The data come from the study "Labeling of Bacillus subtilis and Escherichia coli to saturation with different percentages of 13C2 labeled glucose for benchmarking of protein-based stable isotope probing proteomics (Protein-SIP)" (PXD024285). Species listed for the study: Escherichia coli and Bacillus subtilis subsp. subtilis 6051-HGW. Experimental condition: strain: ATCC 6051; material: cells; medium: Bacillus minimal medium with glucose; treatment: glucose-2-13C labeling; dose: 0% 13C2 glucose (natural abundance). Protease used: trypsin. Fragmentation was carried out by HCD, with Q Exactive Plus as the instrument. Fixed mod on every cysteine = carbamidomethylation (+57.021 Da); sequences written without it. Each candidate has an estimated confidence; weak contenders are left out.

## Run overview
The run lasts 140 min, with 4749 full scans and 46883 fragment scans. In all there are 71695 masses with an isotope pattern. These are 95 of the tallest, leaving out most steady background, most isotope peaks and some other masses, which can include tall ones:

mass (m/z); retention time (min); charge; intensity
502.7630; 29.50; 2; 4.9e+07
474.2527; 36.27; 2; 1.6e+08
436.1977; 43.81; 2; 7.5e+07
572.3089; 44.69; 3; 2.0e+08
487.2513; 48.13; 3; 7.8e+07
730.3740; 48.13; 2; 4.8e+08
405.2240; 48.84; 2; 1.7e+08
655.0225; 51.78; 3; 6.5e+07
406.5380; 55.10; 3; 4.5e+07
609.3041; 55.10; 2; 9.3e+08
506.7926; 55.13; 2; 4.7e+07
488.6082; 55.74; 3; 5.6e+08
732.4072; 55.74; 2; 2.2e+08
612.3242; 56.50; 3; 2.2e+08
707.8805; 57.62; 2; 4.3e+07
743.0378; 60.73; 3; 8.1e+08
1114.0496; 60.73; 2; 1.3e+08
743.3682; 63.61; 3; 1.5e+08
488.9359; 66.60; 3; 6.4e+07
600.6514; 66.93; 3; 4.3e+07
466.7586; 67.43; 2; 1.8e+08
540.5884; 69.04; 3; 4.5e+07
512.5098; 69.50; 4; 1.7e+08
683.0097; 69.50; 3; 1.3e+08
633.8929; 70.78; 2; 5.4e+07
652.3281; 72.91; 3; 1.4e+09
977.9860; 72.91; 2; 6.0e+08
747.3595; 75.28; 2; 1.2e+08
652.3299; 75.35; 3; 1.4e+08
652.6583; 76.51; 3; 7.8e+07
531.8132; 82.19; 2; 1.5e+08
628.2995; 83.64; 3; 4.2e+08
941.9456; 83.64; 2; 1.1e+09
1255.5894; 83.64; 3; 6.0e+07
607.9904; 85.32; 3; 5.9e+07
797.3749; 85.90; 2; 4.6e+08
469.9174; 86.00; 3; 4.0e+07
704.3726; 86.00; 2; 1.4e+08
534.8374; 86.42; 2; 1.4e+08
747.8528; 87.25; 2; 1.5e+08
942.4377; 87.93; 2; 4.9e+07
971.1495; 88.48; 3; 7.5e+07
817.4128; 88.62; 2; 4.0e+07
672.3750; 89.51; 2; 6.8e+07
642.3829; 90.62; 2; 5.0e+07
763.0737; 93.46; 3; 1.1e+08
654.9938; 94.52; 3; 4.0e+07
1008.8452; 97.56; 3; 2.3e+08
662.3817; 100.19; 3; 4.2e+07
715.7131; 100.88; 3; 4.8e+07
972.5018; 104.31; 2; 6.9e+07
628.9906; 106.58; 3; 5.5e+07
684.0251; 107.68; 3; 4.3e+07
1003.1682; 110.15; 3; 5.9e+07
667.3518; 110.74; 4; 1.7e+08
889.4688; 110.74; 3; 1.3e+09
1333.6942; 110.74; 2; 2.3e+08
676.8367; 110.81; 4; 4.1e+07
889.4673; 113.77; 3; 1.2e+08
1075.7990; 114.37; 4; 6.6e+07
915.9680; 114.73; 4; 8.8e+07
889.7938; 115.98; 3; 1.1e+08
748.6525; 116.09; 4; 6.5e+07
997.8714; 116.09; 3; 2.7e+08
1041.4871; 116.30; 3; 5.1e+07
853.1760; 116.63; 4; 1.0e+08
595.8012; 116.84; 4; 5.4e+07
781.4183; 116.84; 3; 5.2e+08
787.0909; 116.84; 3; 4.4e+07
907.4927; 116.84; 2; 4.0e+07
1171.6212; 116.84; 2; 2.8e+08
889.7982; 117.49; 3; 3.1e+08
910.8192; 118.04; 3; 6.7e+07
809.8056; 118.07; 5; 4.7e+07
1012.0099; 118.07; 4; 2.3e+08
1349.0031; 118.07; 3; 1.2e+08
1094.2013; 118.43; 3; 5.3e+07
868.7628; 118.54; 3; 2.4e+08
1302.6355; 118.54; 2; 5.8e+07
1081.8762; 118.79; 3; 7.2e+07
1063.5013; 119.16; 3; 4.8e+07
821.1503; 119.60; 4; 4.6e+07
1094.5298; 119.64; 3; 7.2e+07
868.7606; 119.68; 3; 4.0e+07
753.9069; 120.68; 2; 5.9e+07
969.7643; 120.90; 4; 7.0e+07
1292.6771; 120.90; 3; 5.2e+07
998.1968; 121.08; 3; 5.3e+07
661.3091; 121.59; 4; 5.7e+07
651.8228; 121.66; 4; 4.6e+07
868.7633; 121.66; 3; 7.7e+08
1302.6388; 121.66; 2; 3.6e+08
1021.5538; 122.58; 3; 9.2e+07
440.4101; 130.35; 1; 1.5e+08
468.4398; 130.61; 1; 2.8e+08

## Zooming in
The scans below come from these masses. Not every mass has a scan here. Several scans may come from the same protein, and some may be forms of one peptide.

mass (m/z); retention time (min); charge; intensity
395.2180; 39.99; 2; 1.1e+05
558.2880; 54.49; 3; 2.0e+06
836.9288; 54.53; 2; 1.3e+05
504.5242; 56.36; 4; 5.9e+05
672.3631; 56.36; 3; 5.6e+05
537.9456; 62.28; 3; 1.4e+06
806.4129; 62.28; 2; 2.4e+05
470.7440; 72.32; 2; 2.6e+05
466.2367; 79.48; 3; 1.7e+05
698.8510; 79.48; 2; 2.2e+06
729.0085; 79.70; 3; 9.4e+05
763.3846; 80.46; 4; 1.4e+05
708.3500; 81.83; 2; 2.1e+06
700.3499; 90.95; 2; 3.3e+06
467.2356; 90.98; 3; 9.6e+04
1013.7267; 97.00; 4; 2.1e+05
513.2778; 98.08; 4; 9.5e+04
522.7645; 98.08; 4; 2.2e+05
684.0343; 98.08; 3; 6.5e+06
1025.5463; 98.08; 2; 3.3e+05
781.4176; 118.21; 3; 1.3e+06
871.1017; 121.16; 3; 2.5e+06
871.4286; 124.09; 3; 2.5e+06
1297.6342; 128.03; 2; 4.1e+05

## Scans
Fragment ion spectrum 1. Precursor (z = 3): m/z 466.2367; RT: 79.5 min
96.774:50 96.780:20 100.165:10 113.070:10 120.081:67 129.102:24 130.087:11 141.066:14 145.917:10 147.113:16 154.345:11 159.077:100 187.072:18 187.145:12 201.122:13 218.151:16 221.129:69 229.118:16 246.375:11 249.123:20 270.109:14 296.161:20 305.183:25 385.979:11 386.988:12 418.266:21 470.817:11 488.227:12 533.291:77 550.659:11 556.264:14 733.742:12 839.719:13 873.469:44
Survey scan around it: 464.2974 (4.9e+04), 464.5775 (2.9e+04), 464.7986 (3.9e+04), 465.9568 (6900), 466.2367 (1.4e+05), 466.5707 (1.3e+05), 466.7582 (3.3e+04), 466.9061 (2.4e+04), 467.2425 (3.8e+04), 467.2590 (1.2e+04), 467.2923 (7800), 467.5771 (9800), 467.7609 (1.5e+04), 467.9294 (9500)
Best candidate: DATFASGTLDLSAK [90%]
Source protein: Major biofilm matrix component (tasA, P54507)
Annotated peaks:
- 120.081: imm F
- 129.102: y1-H2O
- 130.087: y1-NH3
- 147.113: y1
- 159.077: a2
- 187.072: b2
- 201.122: y2-NH3
- 218.151: y2
- 221.129: internal TF-CO
- 229.118: internal LD
- 249.123: internal TF
- 270.109: b3-H2O
- 305.183: y3
- 418.266: y4
- 533.291: y5
- 873.469: y9-H2O

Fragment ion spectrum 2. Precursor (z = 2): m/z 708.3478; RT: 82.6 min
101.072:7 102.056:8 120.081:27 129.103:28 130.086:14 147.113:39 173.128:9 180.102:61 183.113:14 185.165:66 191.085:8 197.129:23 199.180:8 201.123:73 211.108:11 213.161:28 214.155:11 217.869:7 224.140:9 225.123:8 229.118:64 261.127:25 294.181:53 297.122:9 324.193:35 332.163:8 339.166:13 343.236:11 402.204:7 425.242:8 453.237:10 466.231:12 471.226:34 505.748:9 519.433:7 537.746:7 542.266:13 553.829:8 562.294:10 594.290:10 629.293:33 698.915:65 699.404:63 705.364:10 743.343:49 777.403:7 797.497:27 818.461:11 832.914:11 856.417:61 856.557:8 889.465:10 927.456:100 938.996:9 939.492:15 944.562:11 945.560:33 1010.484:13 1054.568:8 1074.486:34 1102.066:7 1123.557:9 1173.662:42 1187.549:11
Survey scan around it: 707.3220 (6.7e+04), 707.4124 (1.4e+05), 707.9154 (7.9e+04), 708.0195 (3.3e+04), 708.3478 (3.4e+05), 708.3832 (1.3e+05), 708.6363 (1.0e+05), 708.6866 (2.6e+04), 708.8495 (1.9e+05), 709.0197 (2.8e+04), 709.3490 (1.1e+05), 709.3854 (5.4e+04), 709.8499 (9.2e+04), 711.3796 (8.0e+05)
Best candidate: EVLM(+15.99)ALNYGDFK [99%]
Source protein: Major biofilm matrix component (tasA, P54507)
Annotated peaks:
- 102.056: a1
- 120.081: imm F
- 129.103: y1-H2O
- 130.086: y1-NH3
- 147.113: y1
- 185.165: internal VL-CO
- 201.123: a2
- 211.108: b2-H2O
- 213.161: internal VL
- 229.118: b2
- 261.127: internal LM(+15.99)
- 294.181: y2
- 324.193: b3-H2O
- 332.163: internal LM(+15.99)A
- 425.242: b4-CH4SO
- 466.231: y4
- 471.226: b4-H2O
- 505.748: y9-CH4SO++
- 537.746: y9++
- 542.266: b5-H2O
- 562.294: y10-CH4SO++
- 594.290: y10++
- 629.293: y5
- 743.343: y6
- 856.417: y7
- 927.456: y8
- 1074.486: y9

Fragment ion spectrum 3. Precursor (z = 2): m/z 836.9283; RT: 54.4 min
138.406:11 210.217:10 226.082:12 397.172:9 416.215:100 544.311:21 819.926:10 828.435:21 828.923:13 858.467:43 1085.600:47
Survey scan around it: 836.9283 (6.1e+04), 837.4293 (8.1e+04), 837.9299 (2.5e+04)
Best candidate: ENSASVNLSNLKPGDK [90%]
Source protein: Major biofilm matrix component (tasA, P54507)
Annotated peaks:
- 226.082: b2-H2O
- 416.215: y4
- 544.311: y5
- 858.467: y8
- 1085.600: y10

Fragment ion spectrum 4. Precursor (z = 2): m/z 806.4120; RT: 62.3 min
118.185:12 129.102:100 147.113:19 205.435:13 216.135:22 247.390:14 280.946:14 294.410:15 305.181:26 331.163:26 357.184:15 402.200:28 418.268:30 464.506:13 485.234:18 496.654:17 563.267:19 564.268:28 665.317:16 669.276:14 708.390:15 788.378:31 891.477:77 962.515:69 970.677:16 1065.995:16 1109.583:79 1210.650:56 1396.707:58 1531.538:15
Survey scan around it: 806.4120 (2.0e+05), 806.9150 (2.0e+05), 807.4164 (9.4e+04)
Relative to scan 1, the neutral mass is about 215.12 Da heavier. The peaks in common include scan 1's y1, y3 and y4. Moved by the same mass: that scan's b2 to 402.200 (b4 here).
Best candidate: SKDATFASGTLDLSAK [99%]
Source protein: Major biofilm matrix component (tasA, P54507)
Annotated peaks:
- 129.102: y1-H2O
- 147.113: y1
- 216.135: b2
- 305.181: y3
- 331.163: b3
- 402.200: b4
- 418.268: y4
- 485.234: b5-H2O
- 891.477: y9
- 962.515: y10
- 1109.583: y11
- 1210.650: y12
- 1396.707: y14

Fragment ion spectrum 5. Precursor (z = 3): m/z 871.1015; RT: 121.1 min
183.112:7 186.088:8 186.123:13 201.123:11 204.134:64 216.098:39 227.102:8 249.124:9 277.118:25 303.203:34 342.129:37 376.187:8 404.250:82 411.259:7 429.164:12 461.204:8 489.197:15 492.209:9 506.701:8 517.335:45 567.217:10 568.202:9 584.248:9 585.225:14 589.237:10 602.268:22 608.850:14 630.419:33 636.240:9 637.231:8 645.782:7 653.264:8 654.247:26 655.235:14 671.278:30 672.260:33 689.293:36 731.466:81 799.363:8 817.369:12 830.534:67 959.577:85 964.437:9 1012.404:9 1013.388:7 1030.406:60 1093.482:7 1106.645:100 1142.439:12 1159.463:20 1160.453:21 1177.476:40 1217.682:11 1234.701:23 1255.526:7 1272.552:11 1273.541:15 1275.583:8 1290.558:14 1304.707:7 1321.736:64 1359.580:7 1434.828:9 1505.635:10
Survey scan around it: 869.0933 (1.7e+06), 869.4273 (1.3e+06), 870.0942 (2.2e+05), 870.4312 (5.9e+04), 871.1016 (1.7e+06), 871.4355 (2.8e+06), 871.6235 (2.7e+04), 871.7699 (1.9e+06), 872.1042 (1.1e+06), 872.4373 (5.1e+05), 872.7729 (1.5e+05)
Best candidate: ANGGSNTSPEDFLSQFEVTLLTVGK [99%]
Source protein: Major biofilm matrix component (tasA, P54507)
Annotated peaks:
- 183.112: internal LS-H2O
- 186.088: b2
- 186.123: y2-H2O
- 201.123: internal LS
- 204.134: y2
- 216.098: internal NT
- 227.102: internal PE
- 249.124: internal FE-CO
- 277.118: internal FE
- 303.203: y3
- 342.129: internal PED
- 376.187: internal DFL
- 404.250: y4
- 429.164: internal SPED
- 489.197: internal PEDF
- 492.209: internal SQFE
- 517.335: y5
- 584.248: b7-H2O
- 585.225: b7-NH3
- 608.850: y11-H2O++
- 630.419: y6
- 671.278: b8-H2O
- 672.260: b8-NH3
- 731.466: y7
- 830.534: y8
- 959.577: y9
- 1012.404: b11-H2O
- 1013.388: b11-NH3
- 1030.406: b11
- 1106.645: y10
- 1159.463: b12-H2O
- 1160.453: b12-NH3
- 1177.476: b12
- 1217.682: y11-NH3
- 1234.701: y11
- 1272.552: b13-H2O
- 1273.541: b13-NH3
- 1290.558: b13
- 1304.707: y12-NH3
- 1321.736: y12
- 1359.580: b14-H2O
- 1434.828: y13

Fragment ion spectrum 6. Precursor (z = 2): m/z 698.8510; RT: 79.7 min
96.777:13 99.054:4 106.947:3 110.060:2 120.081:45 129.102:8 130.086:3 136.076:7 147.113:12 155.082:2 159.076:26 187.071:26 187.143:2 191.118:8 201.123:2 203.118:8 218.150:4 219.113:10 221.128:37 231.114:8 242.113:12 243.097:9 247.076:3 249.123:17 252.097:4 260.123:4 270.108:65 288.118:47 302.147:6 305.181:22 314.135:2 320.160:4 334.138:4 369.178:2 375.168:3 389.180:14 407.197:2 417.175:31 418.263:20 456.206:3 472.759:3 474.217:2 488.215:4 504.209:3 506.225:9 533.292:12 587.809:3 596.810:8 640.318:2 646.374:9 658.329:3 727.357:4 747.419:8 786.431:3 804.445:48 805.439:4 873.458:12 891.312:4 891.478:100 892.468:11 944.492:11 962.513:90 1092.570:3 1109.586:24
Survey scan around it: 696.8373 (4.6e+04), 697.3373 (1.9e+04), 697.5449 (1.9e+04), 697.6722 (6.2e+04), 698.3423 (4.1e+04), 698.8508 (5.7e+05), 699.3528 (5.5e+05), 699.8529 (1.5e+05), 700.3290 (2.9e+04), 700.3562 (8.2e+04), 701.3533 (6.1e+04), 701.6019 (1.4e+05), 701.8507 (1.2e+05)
Same neutral mass as scan 1, in a different charge state and at about the same time. The peaks in common include that scan's b2, y1, y2, y3, y4 and y5.
Best candidate: DATFASGTLDLSAK [99%]
Source protein: Major biofilm matrix component (tasA, P54507)
Annotated peaks:
- 120.081: imm F
- 129.102: y1-H2O
- 130.086: y1-NH3
- 147.113: y1
- 159.076: a2
- 187.071: b2
- 191.118: internal FA-CO
- 201.123: y2-NH3
- 218.150: y2
- 219.113: internal FA
- 221.128: internal TF-CO
- 231.114: internal TF-H2O
- 249.123: internal TF
- 260.123: a3
- 270.108: b3-H2O
- 288.118: b3
- 302.147: internal ATF-H2O
- 305.181: y3
- 320.160: internal ATF
- 417.175: b4-H2O
- 418.263: y4
- 472.759: y10-H2O++
- 488.215: b5-H2O
- 506.225: b5
- 533.292: y5
- 596.810: y12-H2O++
- 646.374: y6
- 747.419: y7
- 786.431: y8-H2O
- 804.445: y8
- 873.458: y9-H2O
- 891.478: y9
- 962.513: y10
- 1109.586: y11

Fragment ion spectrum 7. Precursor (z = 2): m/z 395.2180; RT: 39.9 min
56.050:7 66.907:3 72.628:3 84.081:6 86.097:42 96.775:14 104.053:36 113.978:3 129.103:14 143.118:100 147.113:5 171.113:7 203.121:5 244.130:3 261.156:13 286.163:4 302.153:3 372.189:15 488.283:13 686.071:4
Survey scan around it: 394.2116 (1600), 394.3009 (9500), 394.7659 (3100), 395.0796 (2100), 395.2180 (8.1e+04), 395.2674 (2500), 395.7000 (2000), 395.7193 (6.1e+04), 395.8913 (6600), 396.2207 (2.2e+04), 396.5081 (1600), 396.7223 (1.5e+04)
Best candidate: GLMVQNK [95%]
Source protein: Major biofilm matrix component (tasA, P54507)
Annotated peaks:
- 84.081: imm K-NH3
- 86.097: imm L/I
- 104.053: imm M
- 129.103: y1-H2O
- 143.118: a2
- 147.113: y1
- 171.113: b2
- 244.130: y2-NH3
- 261.156: y2
- 302.153: b3
- 372.189: y3-NH3
- 488.283: y4

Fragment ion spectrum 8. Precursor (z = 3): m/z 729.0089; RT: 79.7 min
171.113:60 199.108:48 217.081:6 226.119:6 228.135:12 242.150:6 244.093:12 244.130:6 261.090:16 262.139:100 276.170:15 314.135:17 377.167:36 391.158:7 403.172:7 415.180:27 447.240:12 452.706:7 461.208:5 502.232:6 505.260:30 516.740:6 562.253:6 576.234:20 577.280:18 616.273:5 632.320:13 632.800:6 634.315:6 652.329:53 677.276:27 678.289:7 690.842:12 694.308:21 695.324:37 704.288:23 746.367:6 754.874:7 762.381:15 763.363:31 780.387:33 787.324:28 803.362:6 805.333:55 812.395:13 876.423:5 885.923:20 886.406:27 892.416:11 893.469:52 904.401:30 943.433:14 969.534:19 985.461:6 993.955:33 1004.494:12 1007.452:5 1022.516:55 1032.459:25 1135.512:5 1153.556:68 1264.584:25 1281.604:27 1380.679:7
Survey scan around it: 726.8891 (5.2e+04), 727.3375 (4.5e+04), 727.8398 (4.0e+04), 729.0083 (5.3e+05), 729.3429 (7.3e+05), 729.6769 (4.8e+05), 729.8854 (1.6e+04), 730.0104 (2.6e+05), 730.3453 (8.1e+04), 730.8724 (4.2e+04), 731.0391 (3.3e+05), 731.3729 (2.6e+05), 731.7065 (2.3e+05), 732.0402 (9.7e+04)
Best candidate: TPTDFDQVQMEIQFKDDK [90%]; else PTTDFDQVQMEIQFKDDK [5%]
Two adjacent residues could be the other way round.
Source protein: Major biofilm matrix component (tasA, P54507)
Annotated peaks for the leading candidate:
- 171.113: a2
- 199.108: b2
- 217.081: internal TD
- 228.135: internal QV
- 242.150: internal IQ
- 244.093: internal DQ
- 244.130: y2-H2O
- 261.090: internal ME
- 262.139: y2
- 276.170: internal FK
- 314.135: internal PTD
- 377.167: y3
- 391.158: internal FDQ
- 415.180: b4
- 447.240: y7++
- 502.232: internal QMEI
- 505.260: y4
- 562.253: b5
- 577.280: y9++
- 632.800: y10-NH3++
- 634.315: y5-H2O
- 652.329: y5
- 677.276: b6
- 690.842: y11++
- 695.324: y17+++
- 704.288: internal PTDFDQ
- 746.367: y12-NH3++
- 754.874: y12++
- 762.381: y6-H2O
- 763.363: y6-NH3
- 780.387: y6
- 787.324: b7-H2O
- 805.333: b7
- 812.395: y13++
- 885.923: y14++
- 893.469: y7
- 904.401: b8
- 943.433: y15++
- 993.955: y16++
- 1004.494: y8-H2O
- 1022.516: y8
- 1032.459: b9
- 1153.556: y9
- 1264.584: y10-NH3
- 1281.604: y10
- 1380.679: y11

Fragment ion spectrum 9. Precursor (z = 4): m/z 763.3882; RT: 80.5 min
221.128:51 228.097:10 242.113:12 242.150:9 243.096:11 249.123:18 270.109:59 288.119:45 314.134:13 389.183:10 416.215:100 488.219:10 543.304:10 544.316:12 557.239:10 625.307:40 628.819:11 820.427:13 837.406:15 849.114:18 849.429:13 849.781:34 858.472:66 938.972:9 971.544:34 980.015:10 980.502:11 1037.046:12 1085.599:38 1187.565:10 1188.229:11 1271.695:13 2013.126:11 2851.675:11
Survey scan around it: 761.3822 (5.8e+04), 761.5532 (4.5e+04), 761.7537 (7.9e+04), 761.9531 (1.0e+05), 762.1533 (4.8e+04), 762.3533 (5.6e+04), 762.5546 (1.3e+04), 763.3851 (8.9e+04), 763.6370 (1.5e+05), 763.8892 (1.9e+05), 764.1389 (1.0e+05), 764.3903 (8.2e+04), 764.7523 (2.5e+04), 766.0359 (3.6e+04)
Against scan 3, the neutral mass is about 1377.68 Da heavier. The peaks in common include scan 3's y4, y5, y8 and y10.
Best candidate: DATFASGTLDLSAKENSASVNLSNLKPGDK [90%]
Source protein: Major biofilm matrix component (tasA, P54507)
Annotated peaks:
- 221.128: internal TF-CO
- 249.123: internal TF
- 270.109: b3-H2O
- 288.119: b3
- 416.215: y4
- 488.219: b5-H2O
- 543.304: y10++
- 544.316: y5
- 849.114: y25+++
- 858.472: y8
- 971.544: y9
- 980.015: y19++
- 1085.599: y10
- 1271.695: y12

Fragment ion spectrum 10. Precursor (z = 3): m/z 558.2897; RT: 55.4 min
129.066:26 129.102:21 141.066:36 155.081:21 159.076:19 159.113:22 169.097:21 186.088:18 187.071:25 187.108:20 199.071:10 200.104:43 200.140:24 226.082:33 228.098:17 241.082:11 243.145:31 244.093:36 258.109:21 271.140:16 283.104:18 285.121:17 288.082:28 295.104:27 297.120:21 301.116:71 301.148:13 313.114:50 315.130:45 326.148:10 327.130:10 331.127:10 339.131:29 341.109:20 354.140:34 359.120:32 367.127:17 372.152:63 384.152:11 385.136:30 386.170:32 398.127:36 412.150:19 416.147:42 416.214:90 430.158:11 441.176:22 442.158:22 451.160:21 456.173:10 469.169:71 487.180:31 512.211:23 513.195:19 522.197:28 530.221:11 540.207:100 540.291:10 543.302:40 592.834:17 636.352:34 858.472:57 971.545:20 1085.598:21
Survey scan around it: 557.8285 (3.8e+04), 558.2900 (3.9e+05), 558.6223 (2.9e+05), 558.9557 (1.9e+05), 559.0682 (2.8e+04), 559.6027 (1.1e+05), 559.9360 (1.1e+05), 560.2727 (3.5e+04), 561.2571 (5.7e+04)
The same neutral mass as scan 3, at another charge. Shared peaks include that scan's y4, y8 and y10.
Best candidate: ENSASVNLSNLKPGDK [99%]
Source protein: Major biofilm matrix component (tasA, P54507)
Annotated peaks:
- 129.102: y1-H2O
- 226.082: b2-H2O
- 244.093: b2
- 301.148: y3-H2O
- 313.114: b3-H2O
- 331.127: b3
- 384.152: b4-H2O
- 385.136: b4-NH3
- 416.214: y4
- 543.302: y10++
- 592.834: y11++
- 636.352: y12++
- 858.472: y8
- 971.545: y9
- 1085.598: y10

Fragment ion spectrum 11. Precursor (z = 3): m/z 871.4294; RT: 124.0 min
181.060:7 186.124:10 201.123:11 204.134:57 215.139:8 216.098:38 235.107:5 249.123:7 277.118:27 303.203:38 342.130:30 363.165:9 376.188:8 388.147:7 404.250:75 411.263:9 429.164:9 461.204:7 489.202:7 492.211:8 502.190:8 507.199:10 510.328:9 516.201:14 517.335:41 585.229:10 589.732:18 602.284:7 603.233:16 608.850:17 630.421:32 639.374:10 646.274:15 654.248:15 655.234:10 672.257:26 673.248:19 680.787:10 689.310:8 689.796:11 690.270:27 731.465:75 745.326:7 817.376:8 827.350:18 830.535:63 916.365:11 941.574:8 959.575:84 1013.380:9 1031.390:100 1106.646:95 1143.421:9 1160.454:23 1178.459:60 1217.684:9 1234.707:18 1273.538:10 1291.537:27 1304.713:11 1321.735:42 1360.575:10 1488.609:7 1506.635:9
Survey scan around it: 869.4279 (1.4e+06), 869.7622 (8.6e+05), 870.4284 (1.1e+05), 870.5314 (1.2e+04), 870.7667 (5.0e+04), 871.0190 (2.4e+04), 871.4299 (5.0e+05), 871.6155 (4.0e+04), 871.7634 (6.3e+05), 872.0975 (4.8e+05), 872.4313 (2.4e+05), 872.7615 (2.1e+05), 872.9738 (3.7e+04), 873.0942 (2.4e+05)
Compared with scan 5, this peptide measures about 0.98 Da heavier. Shared peaks include that scan's y5, y6, y7, y8, y9, y10, y11 and y12. Shifted by that mass: that scan's b11 to 1031.390, b12 to 1178.459, b13 to 1291.537.
Best candidate: AN(+0.98)GGSNTSPEDFLSQFEVTLLTVGK [95%]
Source protein: Major biofilm matrix component (tasA, P54507)
Annotated peaks:
- 186.124: y2-H2O
- 201.123: internal LS
- 204.134: y2
- 215.139: internal TL
- 216.098: a3
- 249.123: internal FE-CO
- 277.118: internal FE
- 303.203: y3
- 342.130: internal PED
- 363.165: internal SQF
- 376.188: internal DFL
- 388.147: b5
- 404.250: y4
- 429.164: internal SPED
- 489.202: internal PEDF
- 492.211: internal SQFE
- 502.190: b6
- 517.335: y5
- 585.229: b7-H2O
- 602.284: internal PEDFL
- 603.233: b7
- 608.850: y11-H2O++
- 630.421: y6
- 672.257: b8-H2O
- 673.248: b8-NH3
- 689.310: internal PEDFLS
- 690.270: b8
- 731.465: y7
- 830.535: y8
- 916.365: b10
- 941.574: y9-H2O
- 959.575: y9
- 1013.380: b11-H2O
- 1031.390: b11
- 1106.646: y10
- 1160.454: b12-H2O
- 1178.459: b12
- 1217.684: y11-NH3
- 1234.707: y11
- 1273.538: b13-H2O
- 1291.537: b13
- 1304.713: y12-NH3
- 1321.735: y12
- 1360.575: b14-H2O
- 1506.635: b15

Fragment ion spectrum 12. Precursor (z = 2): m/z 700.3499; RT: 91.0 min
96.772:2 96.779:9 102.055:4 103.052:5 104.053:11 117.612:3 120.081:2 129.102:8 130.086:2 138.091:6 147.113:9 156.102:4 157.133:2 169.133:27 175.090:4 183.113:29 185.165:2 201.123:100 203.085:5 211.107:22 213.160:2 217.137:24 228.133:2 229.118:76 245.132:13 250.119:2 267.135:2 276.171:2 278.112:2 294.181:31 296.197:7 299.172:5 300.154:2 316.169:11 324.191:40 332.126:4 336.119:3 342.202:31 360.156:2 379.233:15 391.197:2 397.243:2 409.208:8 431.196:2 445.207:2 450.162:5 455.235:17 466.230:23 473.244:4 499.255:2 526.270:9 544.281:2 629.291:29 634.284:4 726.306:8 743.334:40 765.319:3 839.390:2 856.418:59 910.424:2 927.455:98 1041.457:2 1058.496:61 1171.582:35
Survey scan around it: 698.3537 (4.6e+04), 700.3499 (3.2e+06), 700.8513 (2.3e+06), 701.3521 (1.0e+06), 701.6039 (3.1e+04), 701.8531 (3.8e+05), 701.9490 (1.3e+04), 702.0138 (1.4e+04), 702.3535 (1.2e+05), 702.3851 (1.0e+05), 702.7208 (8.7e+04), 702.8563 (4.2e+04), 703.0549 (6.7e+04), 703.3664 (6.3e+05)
Against scan 2, the neutral mass is about 16.00 Da lighter. Shared peaks include that scan's b2, y1, y2, y4, y5, y6, y7 and y8. Shifted by that mass: scan 2's y9 to 1058.496.
Best candidate: EVLMALNYGDFK [99%]
Source protein: Major biofilm matrix component (tasA, P54507)
Annotated peaks:
- 102.055: a1
- 104.053: imm M
- 120.081: imm F
- 129.102: y1-H2O
- 130.086: y1-NH3
- 147.113: y1
- 175.090: internal MA-CO
- 185.165: internal VL-CO
- 201.123: a2
- 203.085: internal MA
- 211.107: b2-H2O
- 213.160: internal VL
- 217.137: internal LM-CO
- 228.133: internal LN
- 229.118: b2
- 245.132: internal LM
- 250.119: internal NY-CO
- 276.171: y2-H2O
- 278.112: internal NY
- 294.181: y2
- 299.172: internal ALN
- 316.169: internal LMA
- 324.191: b3-H2O
- 336.119: internal YGD
- 342.202: b3
- 391.197: y3-H2O
- 409.208: y3
- 450.162: internal NYGD
- 455.235: b4-H2O
- 466.230: y4
- 473.244: b4
- 526.270: b5-H2O
- 544.281: b5
- 629.291: y5
- 726.306: y6-NH3
- 743.334: y6
- 839.390: y7-NH3
- 856.418: y7
- 910.424: y8-NH3
- 927.455: y8
- 1058.496: y9
- 1171.582: y10

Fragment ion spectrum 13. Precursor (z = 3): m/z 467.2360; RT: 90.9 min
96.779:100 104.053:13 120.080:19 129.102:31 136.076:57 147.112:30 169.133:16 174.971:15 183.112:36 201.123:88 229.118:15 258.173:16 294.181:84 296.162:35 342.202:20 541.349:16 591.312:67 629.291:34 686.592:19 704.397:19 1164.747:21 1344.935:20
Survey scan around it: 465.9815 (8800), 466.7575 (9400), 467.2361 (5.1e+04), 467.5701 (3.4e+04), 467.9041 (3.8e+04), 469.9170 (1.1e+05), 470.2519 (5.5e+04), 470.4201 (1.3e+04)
The same neutral mass as scan 12, in a different charge state and at about the same time. Recurring here: that scan's b2, b3, y1, y2 and y5.
Best candidate: EVLMALNYGDFK [90%]
Source protein: Major biofilm matrix component (tasA, P54507)
Annotated peaks:
- 104.053: imm M
- 120.080: imm F
- 129.102: y1-H2O
- 136.076: imm Y
- 147.112: y1
- 201.123: a2
- 229.118: b2
- 294.181: y2
- 342.202: b3
- 629.291: y5

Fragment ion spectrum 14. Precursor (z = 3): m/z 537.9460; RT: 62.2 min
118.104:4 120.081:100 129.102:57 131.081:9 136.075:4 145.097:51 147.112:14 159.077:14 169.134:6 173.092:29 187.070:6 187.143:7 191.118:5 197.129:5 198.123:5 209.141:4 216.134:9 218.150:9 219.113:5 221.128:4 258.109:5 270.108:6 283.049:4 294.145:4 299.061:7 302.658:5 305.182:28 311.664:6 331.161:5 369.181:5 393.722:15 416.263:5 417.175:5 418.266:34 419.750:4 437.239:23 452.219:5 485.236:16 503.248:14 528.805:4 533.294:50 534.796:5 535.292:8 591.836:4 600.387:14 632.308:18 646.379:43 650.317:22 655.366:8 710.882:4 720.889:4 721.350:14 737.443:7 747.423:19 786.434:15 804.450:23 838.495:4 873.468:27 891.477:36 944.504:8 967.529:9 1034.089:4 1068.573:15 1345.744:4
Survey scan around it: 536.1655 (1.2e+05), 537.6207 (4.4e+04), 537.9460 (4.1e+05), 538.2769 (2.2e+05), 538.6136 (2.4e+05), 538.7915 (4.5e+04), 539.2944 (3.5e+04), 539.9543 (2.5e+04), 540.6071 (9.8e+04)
Same neutral mass as scan 4, at another charge and at about the same time. The peaks in common include that scan's b2, b3, y1, y3, y4 and y9.
Best candidate: SKDATFASGTLDLSAK [99%]
Source protein: Major biofilm matrix component (tasA, P54507)
Annotated peaks:
- 120.081: imm F
- 129.102: y1-H2O
- 131.081: internal AS-CO
- 145.097: internal AT-CO
- 147.112: y1
- 159.077: internal AS
- 173.092: internal AT
- 187.070: internal DA
- 191.118: internal FA-CO
- 198.123: b2-H2O
- 216.134: b2
- 218.150: y2
- 219.113: internal FA
- 305.182: y3
- 331.161: b3
- 393.722: y8-H2O++
- 418.266: y4
- 437.239: y9-H2O++
- 485.236: b5-H2O
- 503.248: b5
- 533.294: y5
- 632.308: b6-H2O
- 646.379: y6
- 650.317: b6
- 721.350: b7
- 747.423: y7
- 786.434: y8-H2O
- 804.450: y8
- 873.468: y9-H2O
- 891.477: y9
- 944.504: y10-H2O

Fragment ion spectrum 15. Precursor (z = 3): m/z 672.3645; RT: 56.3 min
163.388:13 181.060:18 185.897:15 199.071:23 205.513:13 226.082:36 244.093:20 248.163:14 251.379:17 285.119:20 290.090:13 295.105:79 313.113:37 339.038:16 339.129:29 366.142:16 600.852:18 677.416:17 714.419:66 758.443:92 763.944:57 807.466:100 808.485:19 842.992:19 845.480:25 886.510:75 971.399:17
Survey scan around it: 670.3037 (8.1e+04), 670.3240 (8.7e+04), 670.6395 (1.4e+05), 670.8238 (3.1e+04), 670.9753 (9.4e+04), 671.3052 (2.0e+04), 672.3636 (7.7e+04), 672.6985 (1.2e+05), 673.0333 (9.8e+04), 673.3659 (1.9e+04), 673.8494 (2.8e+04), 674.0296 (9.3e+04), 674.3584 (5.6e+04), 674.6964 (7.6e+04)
Compared with scan 10, the neutral mass is about 342.22 Da heavier. Shared peaks include that scan's b2. Shifted by that mass, divided by the ion's charge: scan 10's y4 to 758.443 (y7 here), y10++ to 714.419 (y13++ here), y11++ to 763.944 (y14++ here), y12++ to 807.466 (y15++ here).
Best candidate: ENSASVNLSNLKPGDKLTK [90%]
Source protein: Major biofilm matrix component (tasA, P54507)
Annotated peaks:
- 226.082: b2-H2O
- 244.093: b2
- 248.163: y2
- 313.113: b3-H2O
- 600.852: y11++
- 714.419: y13++
- 758.443: y7
- 763.944: y14++
- 807.466: y15++
- 842.992: y16++
- 886.510: y17++

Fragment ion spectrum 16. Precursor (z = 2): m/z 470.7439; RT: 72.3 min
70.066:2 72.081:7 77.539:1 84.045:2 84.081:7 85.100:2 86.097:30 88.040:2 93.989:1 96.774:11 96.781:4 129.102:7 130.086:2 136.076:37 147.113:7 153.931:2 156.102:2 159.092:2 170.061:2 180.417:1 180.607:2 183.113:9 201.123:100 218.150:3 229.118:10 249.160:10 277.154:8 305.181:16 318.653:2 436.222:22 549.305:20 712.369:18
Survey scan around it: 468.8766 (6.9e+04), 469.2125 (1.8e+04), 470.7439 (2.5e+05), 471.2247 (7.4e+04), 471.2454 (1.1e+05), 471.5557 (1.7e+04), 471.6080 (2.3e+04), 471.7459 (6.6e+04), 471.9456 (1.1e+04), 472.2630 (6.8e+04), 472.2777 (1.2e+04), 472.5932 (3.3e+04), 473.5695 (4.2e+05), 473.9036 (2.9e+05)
Best candidate: DLYLMSAK [99%]
Source protein: Major biofilm matrix component (tasA, P54507)
Annotated peaks:
- 84.081: imm K-NH3
- 86.097: imm L/I
- 88.040: a1
- 129.102: y1-H2O
- 130.086: y1-NH3
- 136.076: imm Y
- 147.113: y1
- 201.123: a2
- 218.150: y2
- 229.118: b2
- 249.160: internal LY-CO
- 277.154: internal LY
- 305.181: y3
- 436.222: y4
- 549.305: y5
- 712.369: y6

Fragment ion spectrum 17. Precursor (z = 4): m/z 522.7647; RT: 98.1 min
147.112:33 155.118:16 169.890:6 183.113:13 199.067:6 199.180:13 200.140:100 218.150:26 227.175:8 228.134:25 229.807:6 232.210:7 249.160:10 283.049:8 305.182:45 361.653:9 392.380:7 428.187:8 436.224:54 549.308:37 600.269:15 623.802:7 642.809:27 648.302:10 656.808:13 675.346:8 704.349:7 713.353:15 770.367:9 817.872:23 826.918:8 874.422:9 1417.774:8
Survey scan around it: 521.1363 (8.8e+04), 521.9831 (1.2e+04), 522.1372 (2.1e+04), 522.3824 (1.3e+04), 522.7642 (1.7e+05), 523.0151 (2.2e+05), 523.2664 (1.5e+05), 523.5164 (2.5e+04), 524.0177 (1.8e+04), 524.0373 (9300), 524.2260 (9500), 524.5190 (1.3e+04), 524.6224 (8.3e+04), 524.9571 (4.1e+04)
Best candidate: NIILDDANLKDLYLMSAK, carrying a calcium ion in place of two protons (+37.947 Da) at an undetermined site [40%]; else none of these [60%]
Source protein: Major biofilm matrix component (tasA, P54507), if the peptide is right
Annotated peaks:
- 147.112: y1
- 199.180: internal II-CO
- 200.140: a2
- 218.150: y2
- 227.175: internal II
- 228.134: b2
- 305.182: y3
- 436.224: y4
- 549.308: y5
- 770.367: b13++
- 817.872: y14++
- 826.918: b14++
- 874.422: y15++

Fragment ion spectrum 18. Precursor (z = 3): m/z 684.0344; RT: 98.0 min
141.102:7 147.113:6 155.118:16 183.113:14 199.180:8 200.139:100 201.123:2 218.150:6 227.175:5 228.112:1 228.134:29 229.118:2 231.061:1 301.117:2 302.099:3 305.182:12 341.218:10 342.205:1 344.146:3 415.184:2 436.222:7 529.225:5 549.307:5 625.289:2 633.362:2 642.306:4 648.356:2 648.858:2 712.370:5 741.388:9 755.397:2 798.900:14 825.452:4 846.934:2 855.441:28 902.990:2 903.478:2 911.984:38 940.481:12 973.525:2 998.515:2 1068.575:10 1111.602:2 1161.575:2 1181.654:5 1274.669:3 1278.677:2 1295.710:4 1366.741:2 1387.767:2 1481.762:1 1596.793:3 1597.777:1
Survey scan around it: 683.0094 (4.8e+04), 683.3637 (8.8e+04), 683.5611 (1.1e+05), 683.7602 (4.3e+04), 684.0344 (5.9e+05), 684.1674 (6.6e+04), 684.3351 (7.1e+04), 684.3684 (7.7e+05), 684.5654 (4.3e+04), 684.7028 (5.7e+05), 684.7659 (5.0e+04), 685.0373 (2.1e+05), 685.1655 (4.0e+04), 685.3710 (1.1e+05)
Relative to scan 16, this peptide measures about 1109.61 Da heavier. Shared peaks include that scan's y1, y2, y3, y4, y5 and y6.
Best candidate: NIILDDANLKDLYLMSAK [99%]
Source protein: Major biofilm matrix component (tasA, P54507)
Annotated peaks:
- 147.113: y1
- 199.180: internal II-CO
- 200.139: a2
- 201.123: y2-NH3
- 218.150: y2
- 227.175: internal II
- 228.134: b2
- 229.118: internal LD
- 231.061: internal DD
- 301.117: internal DAN
- 302.099: internal DDA
- 305.182: y3
- 341.218: b3
- 342.205: internal ILD
- 344.146: internal LDD
- 415.184: internal LDDA
- 436.222: y4
- 549.307: y5
- 648.356: y11++
- 648.858: y11++ M+1
- 712.370: y6
- 741.388: y13++
- 755.397: b7
- 798.900: y14++
- 825.452: y7
- 846.934: y15-NH3++
- 855.441: y15++
- 903.478: y16-NH3++
- 911.984: y16++
- 940.481: y8
- 1068.575: y9
- 1181.654: y10
- 1278.677: y11-NH3
- 1295.710: y11
- 1366.741: y12
- 1481.762: y13
- 1596.793: y14

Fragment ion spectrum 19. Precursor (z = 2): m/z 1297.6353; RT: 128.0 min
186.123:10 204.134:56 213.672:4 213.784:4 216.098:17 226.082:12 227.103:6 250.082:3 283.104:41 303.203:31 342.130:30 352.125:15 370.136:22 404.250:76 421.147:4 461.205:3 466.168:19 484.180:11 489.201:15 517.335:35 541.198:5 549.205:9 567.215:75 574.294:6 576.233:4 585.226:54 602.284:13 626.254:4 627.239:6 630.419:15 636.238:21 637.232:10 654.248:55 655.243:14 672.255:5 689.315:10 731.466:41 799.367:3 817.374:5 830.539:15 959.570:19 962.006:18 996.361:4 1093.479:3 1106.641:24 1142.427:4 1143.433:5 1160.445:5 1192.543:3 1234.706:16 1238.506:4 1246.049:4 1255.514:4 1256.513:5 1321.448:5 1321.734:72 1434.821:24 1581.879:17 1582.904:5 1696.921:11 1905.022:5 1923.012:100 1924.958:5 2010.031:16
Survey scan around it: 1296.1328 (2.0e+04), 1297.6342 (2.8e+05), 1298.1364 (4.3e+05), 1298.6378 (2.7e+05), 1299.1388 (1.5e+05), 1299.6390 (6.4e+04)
Relative to scan 5, the neutral mass is about 17.03 Da lighter. Recurring here: that scan's y6, y7, y8, y9, y10, y11, y12 and y13. Moved by the same mass: that scan's b12 to 1160.445.
Best candidate: AN(-17.03)GGSNTSPEDFLSQFEVTLLTVGK [70%]; else none of these [30%]
Source protein: Major biofilm matrix component (tasA, P54507), if the peptide is right
Annotated peaks:
- 186.123: y2-H2O
- 204.134: y2
- 216.098: internal NT
- 226.082: b3
- 227.103: internal PE
- 283.104: b4
- 303.203: y3
- 342.130: internal PED
- 352.125: b5-H2O
- 370.136: b5
- 404.250: y4
- 466.168: b6-H2O
- 484.180: b6
- 489.201: internal PEDF
- 517.335: y5
- 567.215: b7-H2O
- 585.226: b7
- 602.284: internal PEDFL
- 630.419: y6
- 654.248: b8-H2O
- 672.255: b8
- 689.315: internal PEDFLS
- 731.466: y7
- 830.539: y8
- 959.570: y9
- 962.006: y17++
- 996.361: b11-NH3
- 1106.641: y10
- 1143.433: b12-NH3
- 1160.445: b12
- 1234.706: y11
- 1255.514: b13-H2O
- 1256.513: b13-NH3
- 1321.734: y12
- 1434.821: y13
- 1581.879: y14
- 1696.921: y15
- 1923.012: y17
- 2010.031: y18

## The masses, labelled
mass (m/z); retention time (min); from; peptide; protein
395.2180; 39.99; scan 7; GLMVQNK; tasA
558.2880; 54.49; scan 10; ENSASVNLSNLKPGDK; tasA
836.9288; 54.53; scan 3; ENSASVNLSNLKPGDK; tasA
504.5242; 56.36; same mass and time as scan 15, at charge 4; ENSASVNLSNLKPGDKLTK; tasA
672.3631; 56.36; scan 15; ENSASVNLSNLKPGDKLTK; tasA
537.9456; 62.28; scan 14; SKDATFASGTLDLSAK; tasA
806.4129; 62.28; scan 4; SKDATFASGTLDLSAK; tasA
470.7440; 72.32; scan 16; DLYLMSAK; tasA
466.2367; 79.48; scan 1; DATFASGTLDLSAK; tasA
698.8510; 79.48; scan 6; DATFASGTLDLSAK; tasA
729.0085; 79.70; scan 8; TPTDFDQVQMEIQFKDDK; tasA
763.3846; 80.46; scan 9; DATFASGTLDLSAKENSASVNLSNLKPGDK; tasA
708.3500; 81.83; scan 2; EVLM(+15.99)ALNYGDFK; tasA
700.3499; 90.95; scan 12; EVLMALNYGDFK; tasA
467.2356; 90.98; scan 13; EVLMALNYGDFK; tasA
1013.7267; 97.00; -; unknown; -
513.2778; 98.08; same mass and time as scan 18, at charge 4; NIILDDANLKDLYLMSAK; tasA
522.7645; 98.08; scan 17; NIILDDANLKDLYLMSAK with a calcium ion in place of two protons (+37.947 Da) (unlocalised) (only a guess); tasA, if the peptide is right
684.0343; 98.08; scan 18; NIILDDANLKDLYLMSAK; tasA
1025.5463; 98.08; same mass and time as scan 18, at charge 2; NIILDDANLKDLYLMSAK; tasA
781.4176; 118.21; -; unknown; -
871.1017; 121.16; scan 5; ANGGSNTSPEDFLSQFEVTLLTVGK; tasA
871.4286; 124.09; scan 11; AN(+0.98)GGSNTSPEDFLSQFEVTLLTVGK; tasA
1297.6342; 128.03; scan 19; AN(-17.03)GGSNTSPEDFLSQFEVTLLTVGK (uncertain); tasA, if the peptide is right

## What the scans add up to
- Scans 1, 2, 3, 4, 5, 6, 7, 8, 9, 10, 11, 12, 13, 14, 15, 16 and 18: 11 peptides of Major biofilm matrix component (tasA, P54507). These scans cover residues 34-68, 82-118, 127-144, 187-204 and 210-216 of its 261 residues. Scans 17 and 19 may belong here too.